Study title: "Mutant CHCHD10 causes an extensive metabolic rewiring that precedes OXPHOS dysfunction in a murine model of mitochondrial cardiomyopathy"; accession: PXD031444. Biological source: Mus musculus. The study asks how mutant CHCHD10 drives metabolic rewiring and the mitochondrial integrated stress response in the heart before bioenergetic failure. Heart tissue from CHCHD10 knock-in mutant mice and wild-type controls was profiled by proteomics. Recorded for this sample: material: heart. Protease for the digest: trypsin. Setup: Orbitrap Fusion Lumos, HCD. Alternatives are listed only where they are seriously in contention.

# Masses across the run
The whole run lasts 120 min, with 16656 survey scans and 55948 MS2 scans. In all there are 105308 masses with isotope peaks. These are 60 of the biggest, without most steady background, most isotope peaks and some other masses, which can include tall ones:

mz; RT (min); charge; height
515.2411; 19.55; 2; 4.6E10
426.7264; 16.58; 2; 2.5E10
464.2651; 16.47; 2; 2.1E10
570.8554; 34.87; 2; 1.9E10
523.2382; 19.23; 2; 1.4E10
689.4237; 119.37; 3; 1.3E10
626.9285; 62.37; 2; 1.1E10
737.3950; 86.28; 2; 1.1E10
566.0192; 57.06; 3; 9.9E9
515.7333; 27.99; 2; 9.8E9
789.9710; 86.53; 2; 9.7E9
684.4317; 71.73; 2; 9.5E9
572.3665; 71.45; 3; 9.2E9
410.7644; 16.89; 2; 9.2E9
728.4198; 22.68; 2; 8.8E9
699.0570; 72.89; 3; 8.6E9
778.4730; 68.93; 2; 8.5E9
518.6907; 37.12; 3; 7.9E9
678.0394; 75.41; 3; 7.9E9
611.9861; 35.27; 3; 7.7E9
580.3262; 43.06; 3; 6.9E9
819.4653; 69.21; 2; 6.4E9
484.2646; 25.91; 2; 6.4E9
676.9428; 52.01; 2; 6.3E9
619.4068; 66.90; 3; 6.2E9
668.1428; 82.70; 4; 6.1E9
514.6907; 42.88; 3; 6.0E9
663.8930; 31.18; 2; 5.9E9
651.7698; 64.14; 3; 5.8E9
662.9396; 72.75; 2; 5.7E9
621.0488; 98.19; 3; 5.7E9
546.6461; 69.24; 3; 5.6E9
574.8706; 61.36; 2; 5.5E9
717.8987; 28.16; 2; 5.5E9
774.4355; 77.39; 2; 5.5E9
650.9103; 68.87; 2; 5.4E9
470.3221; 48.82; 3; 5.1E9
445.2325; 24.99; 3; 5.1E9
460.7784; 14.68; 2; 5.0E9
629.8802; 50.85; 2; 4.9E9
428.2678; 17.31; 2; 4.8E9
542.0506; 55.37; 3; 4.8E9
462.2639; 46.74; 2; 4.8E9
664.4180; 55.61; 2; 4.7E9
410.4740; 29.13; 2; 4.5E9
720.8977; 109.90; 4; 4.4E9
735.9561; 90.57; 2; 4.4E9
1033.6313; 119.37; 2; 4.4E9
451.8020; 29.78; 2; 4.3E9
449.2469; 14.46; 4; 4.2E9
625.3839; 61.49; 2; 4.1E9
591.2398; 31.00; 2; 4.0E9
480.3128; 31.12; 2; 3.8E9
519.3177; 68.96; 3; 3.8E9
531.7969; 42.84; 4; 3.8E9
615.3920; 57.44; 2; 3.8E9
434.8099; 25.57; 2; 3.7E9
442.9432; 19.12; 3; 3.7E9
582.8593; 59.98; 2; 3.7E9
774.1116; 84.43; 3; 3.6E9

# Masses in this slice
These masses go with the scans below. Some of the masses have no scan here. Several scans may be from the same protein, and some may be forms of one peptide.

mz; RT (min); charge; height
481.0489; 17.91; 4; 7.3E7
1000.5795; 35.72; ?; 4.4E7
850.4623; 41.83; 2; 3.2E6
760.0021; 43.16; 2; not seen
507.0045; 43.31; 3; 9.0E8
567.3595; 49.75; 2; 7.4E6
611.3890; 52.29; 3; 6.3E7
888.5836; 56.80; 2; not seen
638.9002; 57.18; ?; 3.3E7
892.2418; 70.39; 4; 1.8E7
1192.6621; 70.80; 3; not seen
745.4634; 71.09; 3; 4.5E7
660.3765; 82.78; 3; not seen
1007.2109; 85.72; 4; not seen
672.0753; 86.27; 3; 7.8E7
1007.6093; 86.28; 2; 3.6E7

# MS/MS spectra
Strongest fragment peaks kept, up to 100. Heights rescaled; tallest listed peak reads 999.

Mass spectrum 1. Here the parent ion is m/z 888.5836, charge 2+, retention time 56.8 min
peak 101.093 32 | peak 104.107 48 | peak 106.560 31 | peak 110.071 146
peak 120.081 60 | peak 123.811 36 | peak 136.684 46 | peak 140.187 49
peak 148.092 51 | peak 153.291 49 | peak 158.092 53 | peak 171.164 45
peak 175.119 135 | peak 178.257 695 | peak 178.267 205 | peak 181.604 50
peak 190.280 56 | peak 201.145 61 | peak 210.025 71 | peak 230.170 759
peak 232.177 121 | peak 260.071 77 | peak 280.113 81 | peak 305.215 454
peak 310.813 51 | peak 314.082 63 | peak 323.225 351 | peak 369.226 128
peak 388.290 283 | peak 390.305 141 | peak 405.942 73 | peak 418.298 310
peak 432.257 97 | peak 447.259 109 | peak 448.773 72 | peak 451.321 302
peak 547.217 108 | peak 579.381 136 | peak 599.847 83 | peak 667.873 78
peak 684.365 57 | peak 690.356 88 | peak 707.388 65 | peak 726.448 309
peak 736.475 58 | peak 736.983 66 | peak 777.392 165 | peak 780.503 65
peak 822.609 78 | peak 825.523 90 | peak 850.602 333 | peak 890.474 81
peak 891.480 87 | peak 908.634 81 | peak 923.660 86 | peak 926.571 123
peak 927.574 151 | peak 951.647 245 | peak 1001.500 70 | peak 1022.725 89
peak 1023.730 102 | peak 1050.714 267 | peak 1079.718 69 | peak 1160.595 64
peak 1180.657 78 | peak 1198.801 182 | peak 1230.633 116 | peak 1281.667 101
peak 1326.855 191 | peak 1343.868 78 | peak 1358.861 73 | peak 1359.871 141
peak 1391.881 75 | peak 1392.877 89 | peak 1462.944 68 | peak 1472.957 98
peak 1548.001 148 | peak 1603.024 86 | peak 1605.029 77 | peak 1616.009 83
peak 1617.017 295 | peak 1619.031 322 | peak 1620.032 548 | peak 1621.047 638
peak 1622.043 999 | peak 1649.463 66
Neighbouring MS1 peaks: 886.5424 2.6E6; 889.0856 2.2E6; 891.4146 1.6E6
Call: (tmtpro)-LK(tmtpro)TVFQK(tmtpro)
Certainty: 99%
Other contenders: none
Fragment matches: 120.081 = imm. F | 305.215 = cleaved tag | 390.305 = a1 | 418.298 = b1 | 451.321 = y1 | 579.381 = y2 | 726.448 = y3 | 822.609 = a2 | 825.523 = y4 | 850.602 = b2 | 923.660 = a3 | 926.571 = y5 | 951.647 = b3 | 1022.725 = a4 | 1023.730 = a4 iso1 | 1050.714 = b4 | 1358.861 = y6

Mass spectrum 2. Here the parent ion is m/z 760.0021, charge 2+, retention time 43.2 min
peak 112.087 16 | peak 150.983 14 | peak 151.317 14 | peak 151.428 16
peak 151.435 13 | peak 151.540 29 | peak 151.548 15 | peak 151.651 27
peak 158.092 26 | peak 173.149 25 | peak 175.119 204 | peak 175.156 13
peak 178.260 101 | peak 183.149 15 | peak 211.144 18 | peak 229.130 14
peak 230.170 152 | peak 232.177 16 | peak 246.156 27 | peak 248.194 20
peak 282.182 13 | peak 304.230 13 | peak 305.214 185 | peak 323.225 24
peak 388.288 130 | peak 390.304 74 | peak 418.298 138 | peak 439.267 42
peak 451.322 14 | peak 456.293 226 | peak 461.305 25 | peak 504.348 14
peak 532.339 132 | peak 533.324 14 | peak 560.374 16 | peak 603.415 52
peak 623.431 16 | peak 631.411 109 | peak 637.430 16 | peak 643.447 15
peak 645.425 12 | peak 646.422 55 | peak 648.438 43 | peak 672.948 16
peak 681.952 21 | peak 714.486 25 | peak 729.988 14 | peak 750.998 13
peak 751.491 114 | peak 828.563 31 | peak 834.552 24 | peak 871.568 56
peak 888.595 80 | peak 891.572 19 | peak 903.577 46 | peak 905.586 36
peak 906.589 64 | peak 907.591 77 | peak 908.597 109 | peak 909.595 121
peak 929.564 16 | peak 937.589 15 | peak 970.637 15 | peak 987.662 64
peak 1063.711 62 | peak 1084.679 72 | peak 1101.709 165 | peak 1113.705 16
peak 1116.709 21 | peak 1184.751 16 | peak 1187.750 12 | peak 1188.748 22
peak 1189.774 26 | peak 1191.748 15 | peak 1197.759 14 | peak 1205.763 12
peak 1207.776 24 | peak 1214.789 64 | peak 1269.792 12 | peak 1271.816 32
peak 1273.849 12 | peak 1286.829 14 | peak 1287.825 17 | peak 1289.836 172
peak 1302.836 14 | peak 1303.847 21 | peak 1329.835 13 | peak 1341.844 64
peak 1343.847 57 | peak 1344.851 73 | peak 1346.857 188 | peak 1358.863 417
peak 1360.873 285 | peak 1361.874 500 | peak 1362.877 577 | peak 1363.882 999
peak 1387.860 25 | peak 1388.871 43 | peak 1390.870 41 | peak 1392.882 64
Call: (tmtpro)-LNVK(tmtpro)PLAR
Certainty: 99%
Other contenders: none
Fragment matches: 112.087 = imm. R-NH3 | 158.092 = y1-NH3 | 175.119 = y1 | 229.130 = y2-NH3 | 246.156 = y2 | 282.182 = internal PLA | 305.214 = cleaved tag | 390.304 = a1 | 418.298 = b1 | 439.267 = y4-NH3 | 456.293 = y4 | 504.348 = a2 | 532.339 = b2 | 603.415 = a3 | 631.411 = b3 | 637.430 = b6 2+ | 643.447 = internal K(tmtpro)PL | 646.422 = internal NVK(tmtpro) | 672.948 = b7 2+ | 714.486 = internal K(tmtpro)PLA | 750.998 = precursor-H2O 2+ | 751.491 = precursor-NH3 2+ | 871.568 = y5-NH3 | 888.595 = y5 | 970.637 = y6-NH3 | 987.662 = y6 | 1063.711 = b4 | 1084.679 = y7-NH3 | 1101.709 = y7 | 1273.849 = b6

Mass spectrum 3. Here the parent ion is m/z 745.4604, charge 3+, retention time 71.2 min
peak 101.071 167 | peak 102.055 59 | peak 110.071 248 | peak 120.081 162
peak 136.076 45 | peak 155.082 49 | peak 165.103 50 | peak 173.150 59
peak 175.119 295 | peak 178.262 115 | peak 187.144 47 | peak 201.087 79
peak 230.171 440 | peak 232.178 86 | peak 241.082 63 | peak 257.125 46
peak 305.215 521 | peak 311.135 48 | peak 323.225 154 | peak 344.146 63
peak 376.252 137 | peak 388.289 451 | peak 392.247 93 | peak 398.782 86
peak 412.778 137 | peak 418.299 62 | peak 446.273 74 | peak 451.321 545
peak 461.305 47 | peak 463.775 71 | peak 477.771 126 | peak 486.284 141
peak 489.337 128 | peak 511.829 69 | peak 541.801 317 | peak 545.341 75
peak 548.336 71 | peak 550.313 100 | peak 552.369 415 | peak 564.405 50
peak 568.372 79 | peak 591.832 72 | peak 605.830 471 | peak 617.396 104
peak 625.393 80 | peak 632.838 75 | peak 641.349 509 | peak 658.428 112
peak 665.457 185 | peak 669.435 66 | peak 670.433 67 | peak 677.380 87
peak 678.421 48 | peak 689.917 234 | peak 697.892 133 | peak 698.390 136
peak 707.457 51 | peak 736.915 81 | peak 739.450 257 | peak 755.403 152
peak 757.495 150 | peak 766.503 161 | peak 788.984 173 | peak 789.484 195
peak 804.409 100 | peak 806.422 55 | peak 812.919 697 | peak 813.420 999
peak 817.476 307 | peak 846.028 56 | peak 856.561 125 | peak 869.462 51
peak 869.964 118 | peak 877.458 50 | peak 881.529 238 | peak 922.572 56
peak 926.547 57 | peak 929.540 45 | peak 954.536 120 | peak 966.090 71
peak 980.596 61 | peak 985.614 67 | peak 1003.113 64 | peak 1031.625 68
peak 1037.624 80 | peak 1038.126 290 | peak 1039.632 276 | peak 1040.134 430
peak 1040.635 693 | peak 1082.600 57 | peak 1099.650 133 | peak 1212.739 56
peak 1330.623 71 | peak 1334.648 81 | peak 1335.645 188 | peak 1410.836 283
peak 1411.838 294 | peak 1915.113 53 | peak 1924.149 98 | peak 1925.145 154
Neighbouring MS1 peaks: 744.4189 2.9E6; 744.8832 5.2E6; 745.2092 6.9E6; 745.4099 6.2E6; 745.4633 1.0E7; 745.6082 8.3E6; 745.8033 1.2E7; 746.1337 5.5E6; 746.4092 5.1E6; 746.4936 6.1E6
Call: (tmtpro)-SK(tmtpro)PTLNEVVIVSAIR
Certainty: 99%
Other contenders: none
Fragment matches: 102.055 = imm. E | 175.119 = y1 | 305.215 = cleaved tag | 392.247 = b1 | 412.778 = b2 2+ | 446.273 = y4 | 461.305 = b3 2+ | 511.829 = b4 2+ | 545.341 = y5 | 568.372 = b5 2+ | 625.393 = b6 2+ | 658.428 = y6 | 689.917 = b7 2+ | 739.450 = b8 2+ | 757.495 = y7 | 788.984 = b9 2+ | 789.484 = b9 2+ iso1 | 856.561 = y8 | 985.614 = y9 | 1099.650 = y10 | 1212.739 = y11 | 1410.836 = y13 | 1411.838 = y13 iso1

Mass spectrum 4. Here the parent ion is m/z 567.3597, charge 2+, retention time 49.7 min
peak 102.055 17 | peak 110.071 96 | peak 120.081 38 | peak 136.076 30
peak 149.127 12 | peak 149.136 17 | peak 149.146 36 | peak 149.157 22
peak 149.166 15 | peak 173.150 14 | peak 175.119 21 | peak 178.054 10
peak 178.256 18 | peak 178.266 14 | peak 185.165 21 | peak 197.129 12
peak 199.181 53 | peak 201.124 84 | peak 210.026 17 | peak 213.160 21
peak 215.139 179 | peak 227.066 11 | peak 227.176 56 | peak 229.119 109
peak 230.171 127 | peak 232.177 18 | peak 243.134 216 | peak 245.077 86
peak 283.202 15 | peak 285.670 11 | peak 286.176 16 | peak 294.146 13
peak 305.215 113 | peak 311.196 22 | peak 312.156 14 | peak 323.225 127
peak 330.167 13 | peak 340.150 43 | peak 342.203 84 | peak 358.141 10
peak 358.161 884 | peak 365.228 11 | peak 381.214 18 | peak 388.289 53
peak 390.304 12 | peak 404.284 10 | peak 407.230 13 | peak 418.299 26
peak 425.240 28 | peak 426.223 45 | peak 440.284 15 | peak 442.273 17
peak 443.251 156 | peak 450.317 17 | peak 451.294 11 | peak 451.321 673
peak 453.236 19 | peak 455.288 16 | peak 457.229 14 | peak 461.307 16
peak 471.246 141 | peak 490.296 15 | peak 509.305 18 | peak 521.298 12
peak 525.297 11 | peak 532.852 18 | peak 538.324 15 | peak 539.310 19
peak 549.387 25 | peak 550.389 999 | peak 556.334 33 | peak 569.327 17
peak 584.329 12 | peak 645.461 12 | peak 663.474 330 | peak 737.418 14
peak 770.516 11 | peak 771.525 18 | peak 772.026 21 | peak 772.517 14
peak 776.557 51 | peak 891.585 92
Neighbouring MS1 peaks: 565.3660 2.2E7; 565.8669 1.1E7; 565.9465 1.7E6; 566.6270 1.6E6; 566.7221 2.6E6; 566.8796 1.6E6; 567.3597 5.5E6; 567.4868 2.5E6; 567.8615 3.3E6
Call: LEDLIVK(tmtpro)
Certainty: 95%
Other contenders: none
Fragment matches: 102.055 = imm. E | 185.165 = internal IV-CO | 199.181 = internal LI-CO | 201.124 = internal DL-CO | 213.160 = internal IV | 215.139 = a2 | 227.066 = internal ED-H2O | 227.176 = internal LI | 229.119 = internal DL | 243.134 = b2 | 245.077 = internal ED | 305.215 = cleaved tag | 330.167 = a3 | 340.150 = b3-H2O | 342.203 = internal DLI | 358.161 = b3 | 443.251 = a4 | 451.321 = y1 | 453.236 = b4-H2O | 471.246 = b4 | 550.389 = y2 | 556.334 = a5 | 584.329 = b5 | 645.461 = y3-H2O | 663.474 = y3 | 776.557 = y4 | 891.585 = y5

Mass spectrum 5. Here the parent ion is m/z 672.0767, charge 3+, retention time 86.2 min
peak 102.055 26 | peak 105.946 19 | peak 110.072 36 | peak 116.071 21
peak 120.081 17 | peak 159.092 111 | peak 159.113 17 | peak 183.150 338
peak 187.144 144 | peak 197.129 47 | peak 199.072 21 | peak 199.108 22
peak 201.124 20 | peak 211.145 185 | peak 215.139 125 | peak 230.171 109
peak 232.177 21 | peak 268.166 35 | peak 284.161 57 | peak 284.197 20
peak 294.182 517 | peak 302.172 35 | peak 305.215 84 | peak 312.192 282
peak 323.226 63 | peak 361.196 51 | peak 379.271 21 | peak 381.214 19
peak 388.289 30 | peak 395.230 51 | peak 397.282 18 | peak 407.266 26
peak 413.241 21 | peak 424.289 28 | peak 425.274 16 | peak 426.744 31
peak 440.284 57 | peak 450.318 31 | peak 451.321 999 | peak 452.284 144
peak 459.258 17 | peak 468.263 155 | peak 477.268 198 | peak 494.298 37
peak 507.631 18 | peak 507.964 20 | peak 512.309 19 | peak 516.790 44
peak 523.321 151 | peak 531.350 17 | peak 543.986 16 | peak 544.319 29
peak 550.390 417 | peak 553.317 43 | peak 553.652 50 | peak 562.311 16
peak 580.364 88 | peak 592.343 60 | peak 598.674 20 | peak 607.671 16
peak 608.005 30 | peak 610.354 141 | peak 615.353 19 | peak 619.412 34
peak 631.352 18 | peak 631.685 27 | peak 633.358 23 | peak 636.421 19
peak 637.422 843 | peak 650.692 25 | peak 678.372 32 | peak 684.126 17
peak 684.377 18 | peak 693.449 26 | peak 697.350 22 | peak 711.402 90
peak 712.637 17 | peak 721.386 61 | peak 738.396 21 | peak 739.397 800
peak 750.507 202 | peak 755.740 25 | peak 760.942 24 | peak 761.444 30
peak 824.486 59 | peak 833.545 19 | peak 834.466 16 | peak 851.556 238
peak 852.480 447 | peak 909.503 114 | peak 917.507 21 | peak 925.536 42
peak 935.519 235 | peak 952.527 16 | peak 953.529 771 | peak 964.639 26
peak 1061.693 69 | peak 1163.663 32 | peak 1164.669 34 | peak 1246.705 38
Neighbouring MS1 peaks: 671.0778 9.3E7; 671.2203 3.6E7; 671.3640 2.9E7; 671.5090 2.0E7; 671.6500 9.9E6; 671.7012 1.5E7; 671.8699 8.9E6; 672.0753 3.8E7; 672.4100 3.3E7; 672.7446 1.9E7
Call: (tmtpro)-FASEITPITISVK(tmtpro)
Certainty: 99%
Other contenders: none
Fragment matches: 102.055 = imm. E | 120.081 = imm. F | 183.150 = internal PI-CO | 187.144 = internal IT-CO | 197.129 = internal IT-H2O | 199.108 = internal TP | 201.124 = internal IS | 211.145 = internal PI | 215.139 = internal IT | 284.161 = internal TIS-H2O | 294.182 = internal ITP-H2O | 302.172 = internal TIS | 305.215 = cleaved tag | 312.192 = internal ITP | 413.241 = internal TPIT | 424.289 = a1 | 425.274 = internal ITPI | 451.321 = y1 | 452.284 = b1 | 512.309 = internal PITIS | 523.321 = b2 | 531.350 = y7 2+ | 550.390 = y2 | 592.343 = b3-H2O | 610.354 = b3 | 619.412 = y3-H2O | 637.422 = y3 | 711.402 = a4 | 721.386 = b4-H2O | 739.397 = b4 | 750.507 = y4 | 824.486 = a5 | 833.545 = y5-H2O | 834.466 = b5-H2O | 851.556 = y5 | 852.480 = b5 | 925.536 = a6 | 935.519 = b6-H2O | 953.529 = b6 | 964.639 = y6 | 1061.693 = y7 | 1163.663 = b8 | 1164.669 = b8 iso1 | 1246.705 = b9-H2O

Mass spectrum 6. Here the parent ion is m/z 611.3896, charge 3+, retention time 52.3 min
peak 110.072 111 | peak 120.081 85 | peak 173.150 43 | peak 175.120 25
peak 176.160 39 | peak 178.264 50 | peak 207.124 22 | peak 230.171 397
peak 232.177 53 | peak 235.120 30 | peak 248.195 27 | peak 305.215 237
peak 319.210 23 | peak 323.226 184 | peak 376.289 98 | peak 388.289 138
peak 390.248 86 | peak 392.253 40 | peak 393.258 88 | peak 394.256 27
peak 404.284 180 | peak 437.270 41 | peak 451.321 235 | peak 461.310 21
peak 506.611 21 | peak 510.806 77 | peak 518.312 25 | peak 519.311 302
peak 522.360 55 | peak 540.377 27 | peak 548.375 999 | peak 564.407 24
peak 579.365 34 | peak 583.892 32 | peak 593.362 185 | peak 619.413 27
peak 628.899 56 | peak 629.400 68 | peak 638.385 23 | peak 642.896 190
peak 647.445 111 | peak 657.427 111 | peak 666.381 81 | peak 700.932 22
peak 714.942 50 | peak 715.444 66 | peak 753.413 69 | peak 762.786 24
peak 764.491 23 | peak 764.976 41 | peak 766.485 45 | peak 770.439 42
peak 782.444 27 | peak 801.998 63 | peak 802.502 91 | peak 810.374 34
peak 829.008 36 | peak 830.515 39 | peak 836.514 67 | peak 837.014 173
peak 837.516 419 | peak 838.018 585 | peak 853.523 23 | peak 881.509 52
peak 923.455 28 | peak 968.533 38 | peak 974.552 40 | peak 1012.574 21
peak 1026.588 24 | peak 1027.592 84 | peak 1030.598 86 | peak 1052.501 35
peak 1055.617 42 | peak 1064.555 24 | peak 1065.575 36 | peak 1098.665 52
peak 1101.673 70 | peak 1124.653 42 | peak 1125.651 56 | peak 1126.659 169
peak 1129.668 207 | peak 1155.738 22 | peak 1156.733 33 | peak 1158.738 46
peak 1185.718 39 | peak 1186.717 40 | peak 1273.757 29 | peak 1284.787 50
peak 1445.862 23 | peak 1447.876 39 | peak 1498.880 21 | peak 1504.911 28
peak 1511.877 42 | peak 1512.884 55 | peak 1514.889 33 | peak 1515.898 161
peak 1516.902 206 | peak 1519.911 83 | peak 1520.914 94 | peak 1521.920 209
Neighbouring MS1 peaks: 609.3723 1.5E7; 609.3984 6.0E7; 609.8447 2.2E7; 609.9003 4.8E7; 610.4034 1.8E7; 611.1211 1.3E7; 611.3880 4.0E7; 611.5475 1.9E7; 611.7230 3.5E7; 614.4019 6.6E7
Call: (tmtpro)-VDFSK(tmtpro)VPK(tmtpro)
Certainty: 99%
Other contenders: none
Fragment matches: 120.081 = imm. F | 305.215 = cleaved tag | 376.289 = a1 | 404.284 = b1 | 451.321 = y1 | 519.311 = b2 | 540.377 = y4 2+ | 548.375 = y2 | 583.892 = y5 2+ | 593.362 = b5 2+ | 619.413 = internal SK(tmtpro)V | 638.385 = a3 | 642.896 = b6 2+ | 647.445 = y3 | 657.427 = y6 2+ | 666.381 = b3 | 714.942 = y7 2+ | 715.444 = y7 2+ iso1 | 753.413 = b4 | 766.485 = internal FSK(tmtpro)V | 782.444 = internal DFSK(tmtpro) | 1185.718 = b5 | 1186.717 = b5 iso1 | 1284.787 = b6

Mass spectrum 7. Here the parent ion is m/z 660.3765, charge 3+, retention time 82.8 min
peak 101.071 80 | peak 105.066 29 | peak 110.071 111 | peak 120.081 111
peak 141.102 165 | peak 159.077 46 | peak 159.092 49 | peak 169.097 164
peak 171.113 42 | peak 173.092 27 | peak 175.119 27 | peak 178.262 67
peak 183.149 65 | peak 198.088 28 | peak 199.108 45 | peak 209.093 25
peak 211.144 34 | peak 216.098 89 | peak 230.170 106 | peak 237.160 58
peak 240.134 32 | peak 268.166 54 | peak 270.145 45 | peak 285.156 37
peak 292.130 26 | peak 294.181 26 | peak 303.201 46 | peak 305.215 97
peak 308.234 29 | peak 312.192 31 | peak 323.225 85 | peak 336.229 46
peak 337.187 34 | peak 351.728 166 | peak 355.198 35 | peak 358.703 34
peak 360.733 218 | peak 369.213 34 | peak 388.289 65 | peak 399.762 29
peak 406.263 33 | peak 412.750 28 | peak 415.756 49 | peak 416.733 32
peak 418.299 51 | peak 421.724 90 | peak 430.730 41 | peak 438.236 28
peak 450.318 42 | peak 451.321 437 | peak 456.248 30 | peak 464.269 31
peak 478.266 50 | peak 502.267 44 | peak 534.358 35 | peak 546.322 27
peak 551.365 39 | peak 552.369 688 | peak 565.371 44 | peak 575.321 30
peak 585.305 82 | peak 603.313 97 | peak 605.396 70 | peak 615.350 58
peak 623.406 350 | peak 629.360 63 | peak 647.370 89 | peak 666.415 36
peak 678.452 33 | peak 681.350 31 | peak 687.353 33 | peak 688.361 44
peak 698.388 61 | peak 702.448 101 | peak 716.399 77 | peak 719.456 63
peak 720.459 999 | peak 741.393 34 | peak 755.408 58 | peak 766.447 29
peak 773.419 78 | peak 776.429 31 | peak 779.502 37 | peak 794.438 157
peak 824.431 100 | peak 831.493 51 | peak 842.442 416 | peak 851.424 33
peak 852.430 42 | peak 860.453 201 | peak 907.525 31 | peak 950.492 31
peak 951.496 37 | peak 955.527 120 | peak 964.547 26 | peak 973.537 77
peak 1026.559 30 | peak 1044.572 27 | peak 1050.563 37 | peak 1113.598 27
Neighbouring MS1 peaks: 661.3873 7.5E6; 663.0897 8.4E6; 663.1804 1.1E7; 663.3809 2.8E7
Call: TPIGSFLGSLASQPATK(tmtpro)
Certainty: 99%
Other contenders: none
Fragment matches: 101.071 = imm. Q | 120.081 = imm. F | 141.102 = internal PA-CO | 159.077 = internal AS | 169.097 = internal PA | 171.113 = a2 | 173.092 = internal AT | 183.149 = internal PI-CO | 198.088 = internal SQ-H2O | 199.108 = b2 | 211.144 = internal PI | 216.098 = internal SQ | 268.166 = internal PIG | 270.145 = internal PAT | 292.130 = internal GSF | 294.181 = b3-H2O | 303.201 = y3-H2O 2+ | 305.215 = cleaved tag | 312.192 = b3 | 351.728 = y4-H2O 2+ | 355.198 = internal PIGS | 360.733 = y4 2+ | 369.213 = b4 | 415.756 = y5-H2O 2+ | 438.236 = b5-H2O | 451.321 = y1 | 456.248 = b5 | 502.267 = internal PIGSF | 534.358 = y2-H2O | 552.369 = y2 | 575.321 = a6 | 585.305 = b6-H2O | 603.313 = b6 | 605.396 = y3-H2O | 615.350 = internal PIGSFL | 623.406 = y3 | 698.388 = b7-H2O | 702.448 = y4-H2O | 716.399 = b7 | 720.459 = y4 | 755.408 = b8-H2O | 773.419 = b8 | 831.493 = y5-NH3 | 842.442 = b9-H2O | 860.453 = b9 | 955.527 = b10-H2O | 973.537 = b10 | 1026.559 = b11-H2O | 1044.572 = b11 | 1113.598 = b12-H2O

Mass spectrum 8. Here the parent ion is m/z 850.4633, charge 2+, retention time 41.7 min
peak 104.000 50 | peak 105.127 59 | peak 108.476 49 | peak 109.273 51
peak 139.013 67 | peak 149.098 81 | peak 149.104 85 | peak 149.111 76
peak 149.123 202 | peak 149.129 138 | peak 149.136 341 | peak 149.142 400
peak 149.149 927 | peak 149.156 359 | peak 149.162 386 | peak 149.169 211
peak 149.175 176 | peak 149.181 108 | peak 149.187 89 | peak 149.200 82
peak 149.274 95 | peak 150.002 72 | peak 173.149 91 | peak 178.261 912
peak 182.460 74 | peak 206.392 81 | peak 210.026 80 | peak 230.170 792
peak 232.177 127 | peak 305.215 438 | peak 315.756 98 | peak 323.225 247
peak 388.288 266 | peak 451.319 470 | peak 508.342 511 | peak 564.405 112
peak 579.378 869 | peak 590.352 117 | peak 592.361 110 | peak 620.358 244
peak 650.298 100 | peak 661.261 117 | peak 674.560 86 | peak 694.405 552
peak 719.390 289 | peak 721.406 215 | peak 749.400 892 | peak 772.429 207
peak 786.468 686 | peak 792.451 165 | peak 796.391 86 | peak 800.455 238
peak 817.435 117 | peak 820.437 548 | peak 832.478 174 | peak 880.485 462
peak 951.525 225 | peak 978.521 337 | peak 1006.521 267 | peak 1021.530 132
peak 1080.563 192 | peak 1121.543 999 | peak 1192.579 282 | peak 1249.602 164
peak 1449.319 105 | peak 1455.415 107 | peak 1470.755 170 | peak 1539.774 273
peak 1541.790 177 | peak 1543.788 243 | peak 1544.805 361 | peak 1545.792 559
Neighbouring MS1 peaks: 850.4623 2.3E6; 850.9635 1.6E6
Call: (tmtpro)-SK(succ)EAWDAGK(tmtpro)
Certainty: 90%
Other contenders: none
Fragment matches: 305.215 = cleaved tag | 451.319 = y1 | 508.342 = y2 | 579.378 = y3 | 592.361 = a2 | 620.358 = b2 | 694.405 = y4 | 721.406 = a3 | 749.400 = b3 | 820.437 = b4 | 880.485 = y5 | 951.525 = y6 | 978.521 = a5 | 1006.521 = b5 | 1080.563 = y7 | 1121.543 = b6 | 1192.579 = b7 | 1249.602 = b8

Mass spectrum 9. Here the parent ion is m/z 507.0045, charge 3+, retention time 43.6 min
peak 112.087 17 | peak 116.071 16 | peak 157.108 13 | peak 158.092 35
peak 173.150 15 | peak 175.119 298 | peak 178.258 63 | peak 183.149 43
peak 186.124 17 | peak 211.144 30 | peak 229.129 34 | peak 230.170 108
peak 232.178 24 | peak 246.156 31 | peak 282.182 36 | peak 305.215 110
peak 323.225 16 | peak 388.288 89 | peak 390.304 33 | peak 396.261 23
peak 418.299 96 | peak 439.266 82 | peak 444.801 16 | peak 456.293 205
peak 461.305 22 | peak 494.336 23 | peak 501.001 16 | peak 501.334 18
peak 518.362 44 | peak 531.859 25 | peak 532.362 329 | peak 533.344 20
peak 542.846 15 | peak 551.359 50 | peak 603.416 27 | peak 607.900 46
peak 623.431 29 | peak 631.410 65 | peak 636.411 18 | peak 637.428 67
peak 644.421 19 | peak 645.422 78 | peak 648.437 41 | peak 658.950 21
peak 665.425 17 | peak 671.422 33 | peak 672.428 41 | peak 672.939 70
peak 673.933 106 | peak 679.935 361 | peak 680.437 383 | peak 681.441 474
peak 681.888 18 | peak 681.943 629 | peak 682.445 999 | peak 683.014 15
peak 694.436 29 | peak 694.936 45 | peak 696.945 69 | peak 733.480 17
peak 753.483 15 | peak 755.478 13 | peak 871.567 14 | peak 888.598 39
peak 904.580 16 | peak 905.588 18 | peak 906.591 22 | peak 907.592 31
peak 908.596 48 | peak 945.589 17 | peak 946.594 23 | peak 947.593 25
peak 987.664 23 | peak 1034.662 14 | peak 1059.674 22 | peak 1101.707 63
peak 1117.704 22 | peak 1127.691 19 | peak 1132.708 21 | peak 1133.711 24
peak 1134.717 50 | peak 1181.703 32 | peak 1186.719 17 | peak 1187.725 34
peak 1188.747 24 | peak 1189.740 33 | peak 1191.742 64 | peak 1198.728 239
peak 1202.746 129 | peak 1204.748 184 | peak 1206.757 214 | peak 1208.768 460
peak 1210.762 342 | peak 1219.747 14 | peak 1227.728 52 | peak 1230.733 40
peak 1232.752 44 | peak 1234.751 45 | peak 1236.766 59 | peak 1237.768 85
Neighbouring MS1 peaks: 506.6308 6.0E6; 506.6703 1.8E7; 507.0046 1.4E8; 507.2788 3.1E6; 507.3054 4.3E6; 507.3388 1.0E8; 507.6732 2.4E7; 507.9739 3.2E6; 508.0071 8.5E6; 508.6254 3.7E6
Same neutral mass as scan 2, in a different charge state and at about the same time. The peaks in common include that scan's b3, b6 2+, y1, y2, y4, y5, y6 and y7.
Call: (tmtpro)-LNVK(tmtpro)PLAR
Certainty: 99%
Other contenders: none
Fragment matches: 112.087 = imm. R-NH3 | 157.108 = y1-H2O | 158.092 = y1-NH3 | 175.119 = y1 | 229.129 = y2-NH3 | 246.156 = y2 | 305.215 = cleaved tag | 390.304 = a1 | 418.299 = b1 | 439.266 = y4-NH3 | 444.801 = y5 2+ | 456.293 = y4 | 494.336 = y6 2+ | 501.001 = precursor-H2O 3+ | 501.334 = precursor-NH3 3+ | 532.362 = b4 2+ | 542.846 = y7-NH3 2+ | 551.359 = y7 2+ | 603.416 = a3 | 631.410 = b3 | 637.428 = b6 2+ | 871.567 = y5-NH3 | 888.598 = y5 | 987.664 = y6 | 1101.707 = y7

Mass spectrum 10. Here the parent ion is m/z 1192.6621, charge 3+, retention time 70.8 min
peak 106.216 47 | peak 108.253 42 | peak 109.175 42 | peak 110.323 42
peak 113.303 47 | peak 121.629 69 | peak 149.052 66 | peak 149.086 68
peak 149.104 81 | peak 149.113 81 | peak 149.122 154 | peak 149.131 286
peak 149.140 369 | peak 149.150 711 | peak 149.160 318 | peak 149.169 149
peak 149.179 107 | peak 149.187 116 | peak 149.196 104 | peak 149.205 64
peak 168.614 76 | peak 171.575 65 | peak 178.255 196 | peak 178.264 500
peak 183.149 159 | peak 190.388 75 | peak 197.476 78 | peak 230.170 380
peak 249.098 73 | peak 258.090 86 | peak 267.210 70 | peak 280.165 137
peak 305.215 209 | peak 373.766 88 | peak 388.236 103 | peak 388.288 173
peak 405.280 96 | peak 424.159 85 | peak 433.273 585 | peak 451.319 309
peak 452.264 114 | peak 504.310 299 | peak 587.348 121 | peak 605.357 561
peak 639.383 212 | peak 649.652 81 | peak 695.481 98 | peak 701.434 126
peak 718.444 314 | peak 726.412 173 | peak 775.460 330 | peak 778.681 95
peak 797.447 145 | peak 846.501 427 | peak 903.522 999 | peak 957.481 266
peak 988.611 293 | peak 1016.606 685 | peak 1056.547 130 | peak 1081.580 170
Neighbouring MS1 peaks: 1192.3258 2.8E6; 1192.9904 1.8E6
Call: (tmtpro)-QATLGAGLPISTPC(cam)TTVNK(tmtpro)VC(cam)ASGMK(tmtpro) as its M+1 isotope
Certainty: 95%
Other contenders: none
Fragment matches: 258.090 = internal PC(cam) | 305.215 = cleaved tag | 405.280 = a1 | 433.273 = b1 | 451.319 = y1 | 504.310 = b2 | 587.348 = b3-H2O | 605.357 = b3 | 639.383 = y3 | 718.444 = b4 | 726.412 = y4 | 775.460 = b5 | 797.447 = y5 | 846.501 = b6 | 903.522 = b7 | 957.481 = y6 | 988.611 = a8 | 1016.606 = b8 | 1056.547 = y7

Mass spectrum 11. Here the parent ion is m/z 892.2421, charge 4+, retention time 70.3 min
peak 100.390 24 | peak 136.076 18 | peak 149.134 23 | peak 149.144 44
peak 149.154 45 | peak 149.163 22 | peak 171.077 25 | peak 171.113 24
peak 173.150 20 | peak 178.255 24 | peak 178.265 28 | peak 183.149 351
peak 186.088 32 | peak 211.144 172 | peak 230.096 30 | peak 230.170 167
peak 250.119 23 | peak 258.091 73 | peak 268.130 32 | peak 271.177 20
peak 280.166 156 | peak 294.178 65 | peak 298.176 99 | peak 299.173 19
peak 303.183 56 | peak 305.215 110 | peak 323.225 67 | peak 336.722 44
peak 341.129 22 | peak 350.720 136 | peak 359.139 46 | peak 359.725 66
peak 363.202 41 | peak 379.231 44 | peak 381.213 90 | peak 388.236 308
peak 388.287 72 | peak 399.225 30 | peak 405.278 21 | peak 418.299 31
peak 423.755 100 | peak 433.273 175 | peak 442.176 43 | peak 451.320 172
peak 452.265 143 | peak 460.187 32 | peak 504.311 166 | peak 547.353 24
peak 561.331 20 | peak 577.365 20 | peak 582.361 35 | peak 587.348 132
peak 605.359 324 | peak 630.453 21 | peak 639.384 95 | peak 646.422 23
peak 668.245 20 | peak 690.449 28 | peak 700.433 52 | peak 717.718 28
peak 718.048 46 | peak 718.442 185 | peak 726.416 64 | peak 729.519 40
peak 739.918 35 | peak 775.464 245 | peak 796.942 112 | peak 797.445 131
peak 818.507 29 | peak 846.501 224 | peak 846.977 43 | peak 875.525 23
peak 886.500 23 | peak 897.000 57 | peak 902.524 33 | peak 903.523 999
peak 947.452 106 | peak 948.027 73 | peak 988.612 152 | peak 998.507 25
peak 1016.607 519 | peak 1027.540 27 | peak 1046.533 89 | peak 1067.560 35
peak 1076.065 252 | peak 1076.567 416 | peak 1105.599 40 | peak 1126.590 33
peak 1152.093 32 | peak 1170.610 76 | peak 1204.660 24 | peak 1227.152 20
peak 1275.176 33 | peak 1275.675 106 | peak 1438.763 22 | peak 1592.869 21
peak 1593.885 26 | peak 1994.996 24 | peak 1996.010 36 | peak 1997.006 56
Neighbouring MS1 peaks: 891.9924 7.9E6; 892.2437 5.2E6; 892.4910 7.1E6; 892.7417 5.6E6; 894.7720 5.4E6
Call: (tmtpro)-QATLGAGLPISTPC(cam)TTVNK(tmtpro)VC(triox)ASGMK(tmtpro)
Certainty: 85%
Other contenders: none of these (15%)
Fragment matches: 171.113 = internal LG | 183.149 = internal LP-CO | 186.088 = internal GAG | 211.144 = internal LP | 230.096 = internal PC(cam)-CO | 258.091 = internal PC(cam) | 280.166 = internal PIS-H2O | 298.176 = internal PIS | 299.173 = internal LGAG | 305.215 = cleaved tag | 341.129 = internal TPC(cam)-H2O | 359.139 = internal TPC(cam) | 399.225 = internal PIST | 405.278 = a1 | 433.273 = b1 | 451.320 = y1 | 460.187 = internal TPC(cam)T | 504.311 = b2 | 547.353 = internal NK(tmtpro) | 577.365 = a3 | 582.361 = y2 | 587.348 = b3-H2O | 605.359 = b3 | 639.384 = y3 | 646.422 = internal VNK(tmtpro) | 690.449 = a4 | 700.433 = b4-H2O | 718.048 = y14 3+ | 718.442 = b4 | 726.416 = y4 | 775.464 = b5 | 797.445 = y5 | 818.507 = a6 | 846.501 = b6 | 846.977 = y10 2+ | 875.525 = a7 | 886.500 = b7-NH3 | 903.523 = b7 | 988.612 = a8 | 1016.607 = b8 | 1067.560 = y14-H2O 2+ | 1076.567 = y14 2+ | 1275.675 = y18 2+

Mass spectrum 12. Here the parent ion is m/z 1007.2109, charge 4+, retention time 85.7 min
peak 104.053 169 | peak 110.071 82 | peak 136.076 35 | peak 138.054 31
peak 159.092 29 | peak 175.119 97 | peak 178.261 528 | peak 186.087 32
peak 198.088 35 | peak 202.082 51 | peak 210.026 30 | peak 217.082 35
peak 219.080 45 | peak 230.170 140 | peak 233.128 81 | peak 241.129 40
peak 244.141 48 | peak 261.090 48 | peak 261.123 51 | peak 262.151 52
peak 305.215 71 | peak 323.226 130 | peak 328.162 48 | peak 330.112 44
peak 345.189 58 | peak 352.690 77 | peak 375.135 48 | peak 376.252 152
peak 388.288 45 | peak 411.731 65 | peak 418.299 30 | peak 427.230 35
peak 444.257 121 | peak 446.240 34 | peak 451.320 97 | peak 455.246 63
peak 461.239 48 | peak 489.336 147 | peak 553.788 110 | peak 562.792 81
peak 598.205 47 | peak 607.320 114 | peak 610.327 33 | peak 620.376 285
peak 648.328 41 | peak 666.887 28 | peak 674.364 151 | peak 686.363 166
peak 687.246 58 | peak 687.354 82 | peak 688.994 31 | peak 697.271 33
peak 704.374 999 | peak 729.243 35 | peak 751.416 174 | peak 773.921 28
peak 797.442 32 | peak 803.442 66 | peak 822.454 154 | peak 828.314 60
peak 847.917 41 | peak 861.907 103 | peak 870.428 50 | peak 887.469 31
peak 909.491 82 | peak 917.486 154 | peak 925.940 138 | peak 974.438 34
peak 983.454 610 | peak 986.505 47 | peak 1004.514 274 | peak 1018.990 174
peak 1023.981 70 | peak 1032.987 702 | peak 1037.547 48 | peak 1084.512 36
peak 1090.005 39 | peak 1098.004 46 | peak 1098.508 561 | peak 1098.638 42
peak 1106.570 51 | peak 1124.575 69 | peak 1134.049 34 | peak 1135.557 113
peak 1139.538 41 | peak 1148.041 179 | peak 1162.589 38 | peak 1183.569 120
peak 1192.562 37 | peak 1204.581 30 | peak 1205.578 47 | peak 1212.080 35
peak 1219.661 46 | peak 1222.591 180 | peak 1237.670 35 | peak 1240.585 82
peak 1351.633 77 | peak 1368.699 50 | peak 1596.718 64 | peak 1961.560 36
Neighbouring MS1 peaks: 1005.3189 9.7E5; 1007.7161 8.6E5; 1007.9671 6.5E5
Call: (tmtpro)-AIMMASQSLMC(cam)GHQDVMVAGGM(ox)ESMSNVPYVMSR
Certainty: 50%
Other contenders: (tmtpro)-AIMMASQSLMC(cam)GHQDVMVAGGMESM(ox)SNVPYVMSR (35%); (tmtpro)-AIMMASQSLMC(cam)GHQDVMVAGGMESMSNVPYVM(ox)SR (15%)
These differ only in where the modification sits.
Fragment matches, assuming the first: 104.053 = imm. M | 110.071 = imm. H | 136.076 = imm. Y | 175.119 = y1 | 186.087 = internal AGG | 202.082 = internal SN | 217.082 = internal ES | 219.080 = internal SM | 233.128 = internal PY-CO | 244.141 = y2-H2O | 261.123 = internal PY | 262.151 = y2 | 305.215 = cleaved tag | 328.162 = y5 2+ | 376.252 = b1 | 489.336 = b2 | 620.376 = b3 | 751.416 = b4 | 822.454 = b5 | 861.907 = b13 2+ | 909.491 = b6 | 925.940 = b14 2+ | 983.454 = b15 2+ | 1023.981 = b16-H2O 2+ | 1032.987 = b16 2+ | 1037.547 = b7 | 1098.508 = b17 2+ | 1106.570 = b8-H2O | 1124.575 = b8 | 1139.538 = b18-NH3 2+ | 1148.041 = b18 2+ | 1183.569 = y10 | 1212.080 = b20 2+ | 1219.661 = b9-H2O | 1237.670 = b9 | 1240.585 = b21 2+ | 1368.699 = b10 | 1596.718 = y15-CH4SO

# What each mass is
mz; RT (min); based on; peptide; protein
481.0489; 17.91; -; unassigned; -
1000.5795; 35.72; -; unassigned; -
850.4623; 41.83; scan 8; (tmtpro)-SK(succ)EAWDAGK(tmtpro); Acat1
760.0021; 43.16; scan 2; (tmtpro)-LNVK(tmtpro)PLAR; Acat1
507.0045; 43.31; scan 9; (tmtpro)-LNVK(tmtpro)PLAR; Acat1
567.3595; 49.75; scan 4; LEDLIVK(tmtpro); Acat1
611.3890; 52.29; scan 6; (tmtpro)-VDFSK(tmtpro)VPK(tmtpro); Acat1
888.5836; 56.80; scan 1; (tmtpro)-LK(tmtpro)TVFQK(tmtpro); Acat1 (or a close relative)
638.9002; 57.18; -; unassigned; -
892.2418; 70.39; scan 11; (tmtpro)-QATLGAGLPISTPC(cam)TTVNK(tmtpro)VC(triox)ASGMK(tmtpro); Acat1
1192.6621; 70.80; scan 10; (tmtpro)-QATLGAGLPISTPC(cam)TTVNK(tmtpro)VC(cam)ASGMK(tmtpro) as its M+1 isotope; Acat1
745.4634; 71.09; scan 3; (tmtpro)-SK(tmtpro)PTLNEVVIVSAIR; Acat1
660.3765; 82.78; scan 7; TPIGSFLGSLASQPATK(tmtpro); Acat1
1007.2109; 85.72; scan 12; (tmtpro)-AIMMASQSLMC(cam)GHQDVMVAGGM(ox)ESMSNVPYVMSR (site uncertain); Acat1
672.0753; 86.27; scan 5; (tmtpro)-FASEITPITISVK(tmtpro); Acat1
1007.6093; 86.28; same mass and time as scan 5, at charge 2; (tmtpro)-FASEITPITISVK(tmtpro); Acat1

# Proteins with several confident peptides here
- Scans 1, 2, 3, 4, 5, 6, 7, 8, 9, 10, 11 and 12: 10 peptides of Acetyl-CoA acetyltransferase, mitochondrial (Acat1, Q8QZT1). These scans cover residues 32-63, 103-162, 172-178, 219-240, 256-270 and 301-308 of its 424 residues. 1 of the peptides could also come from a close relative.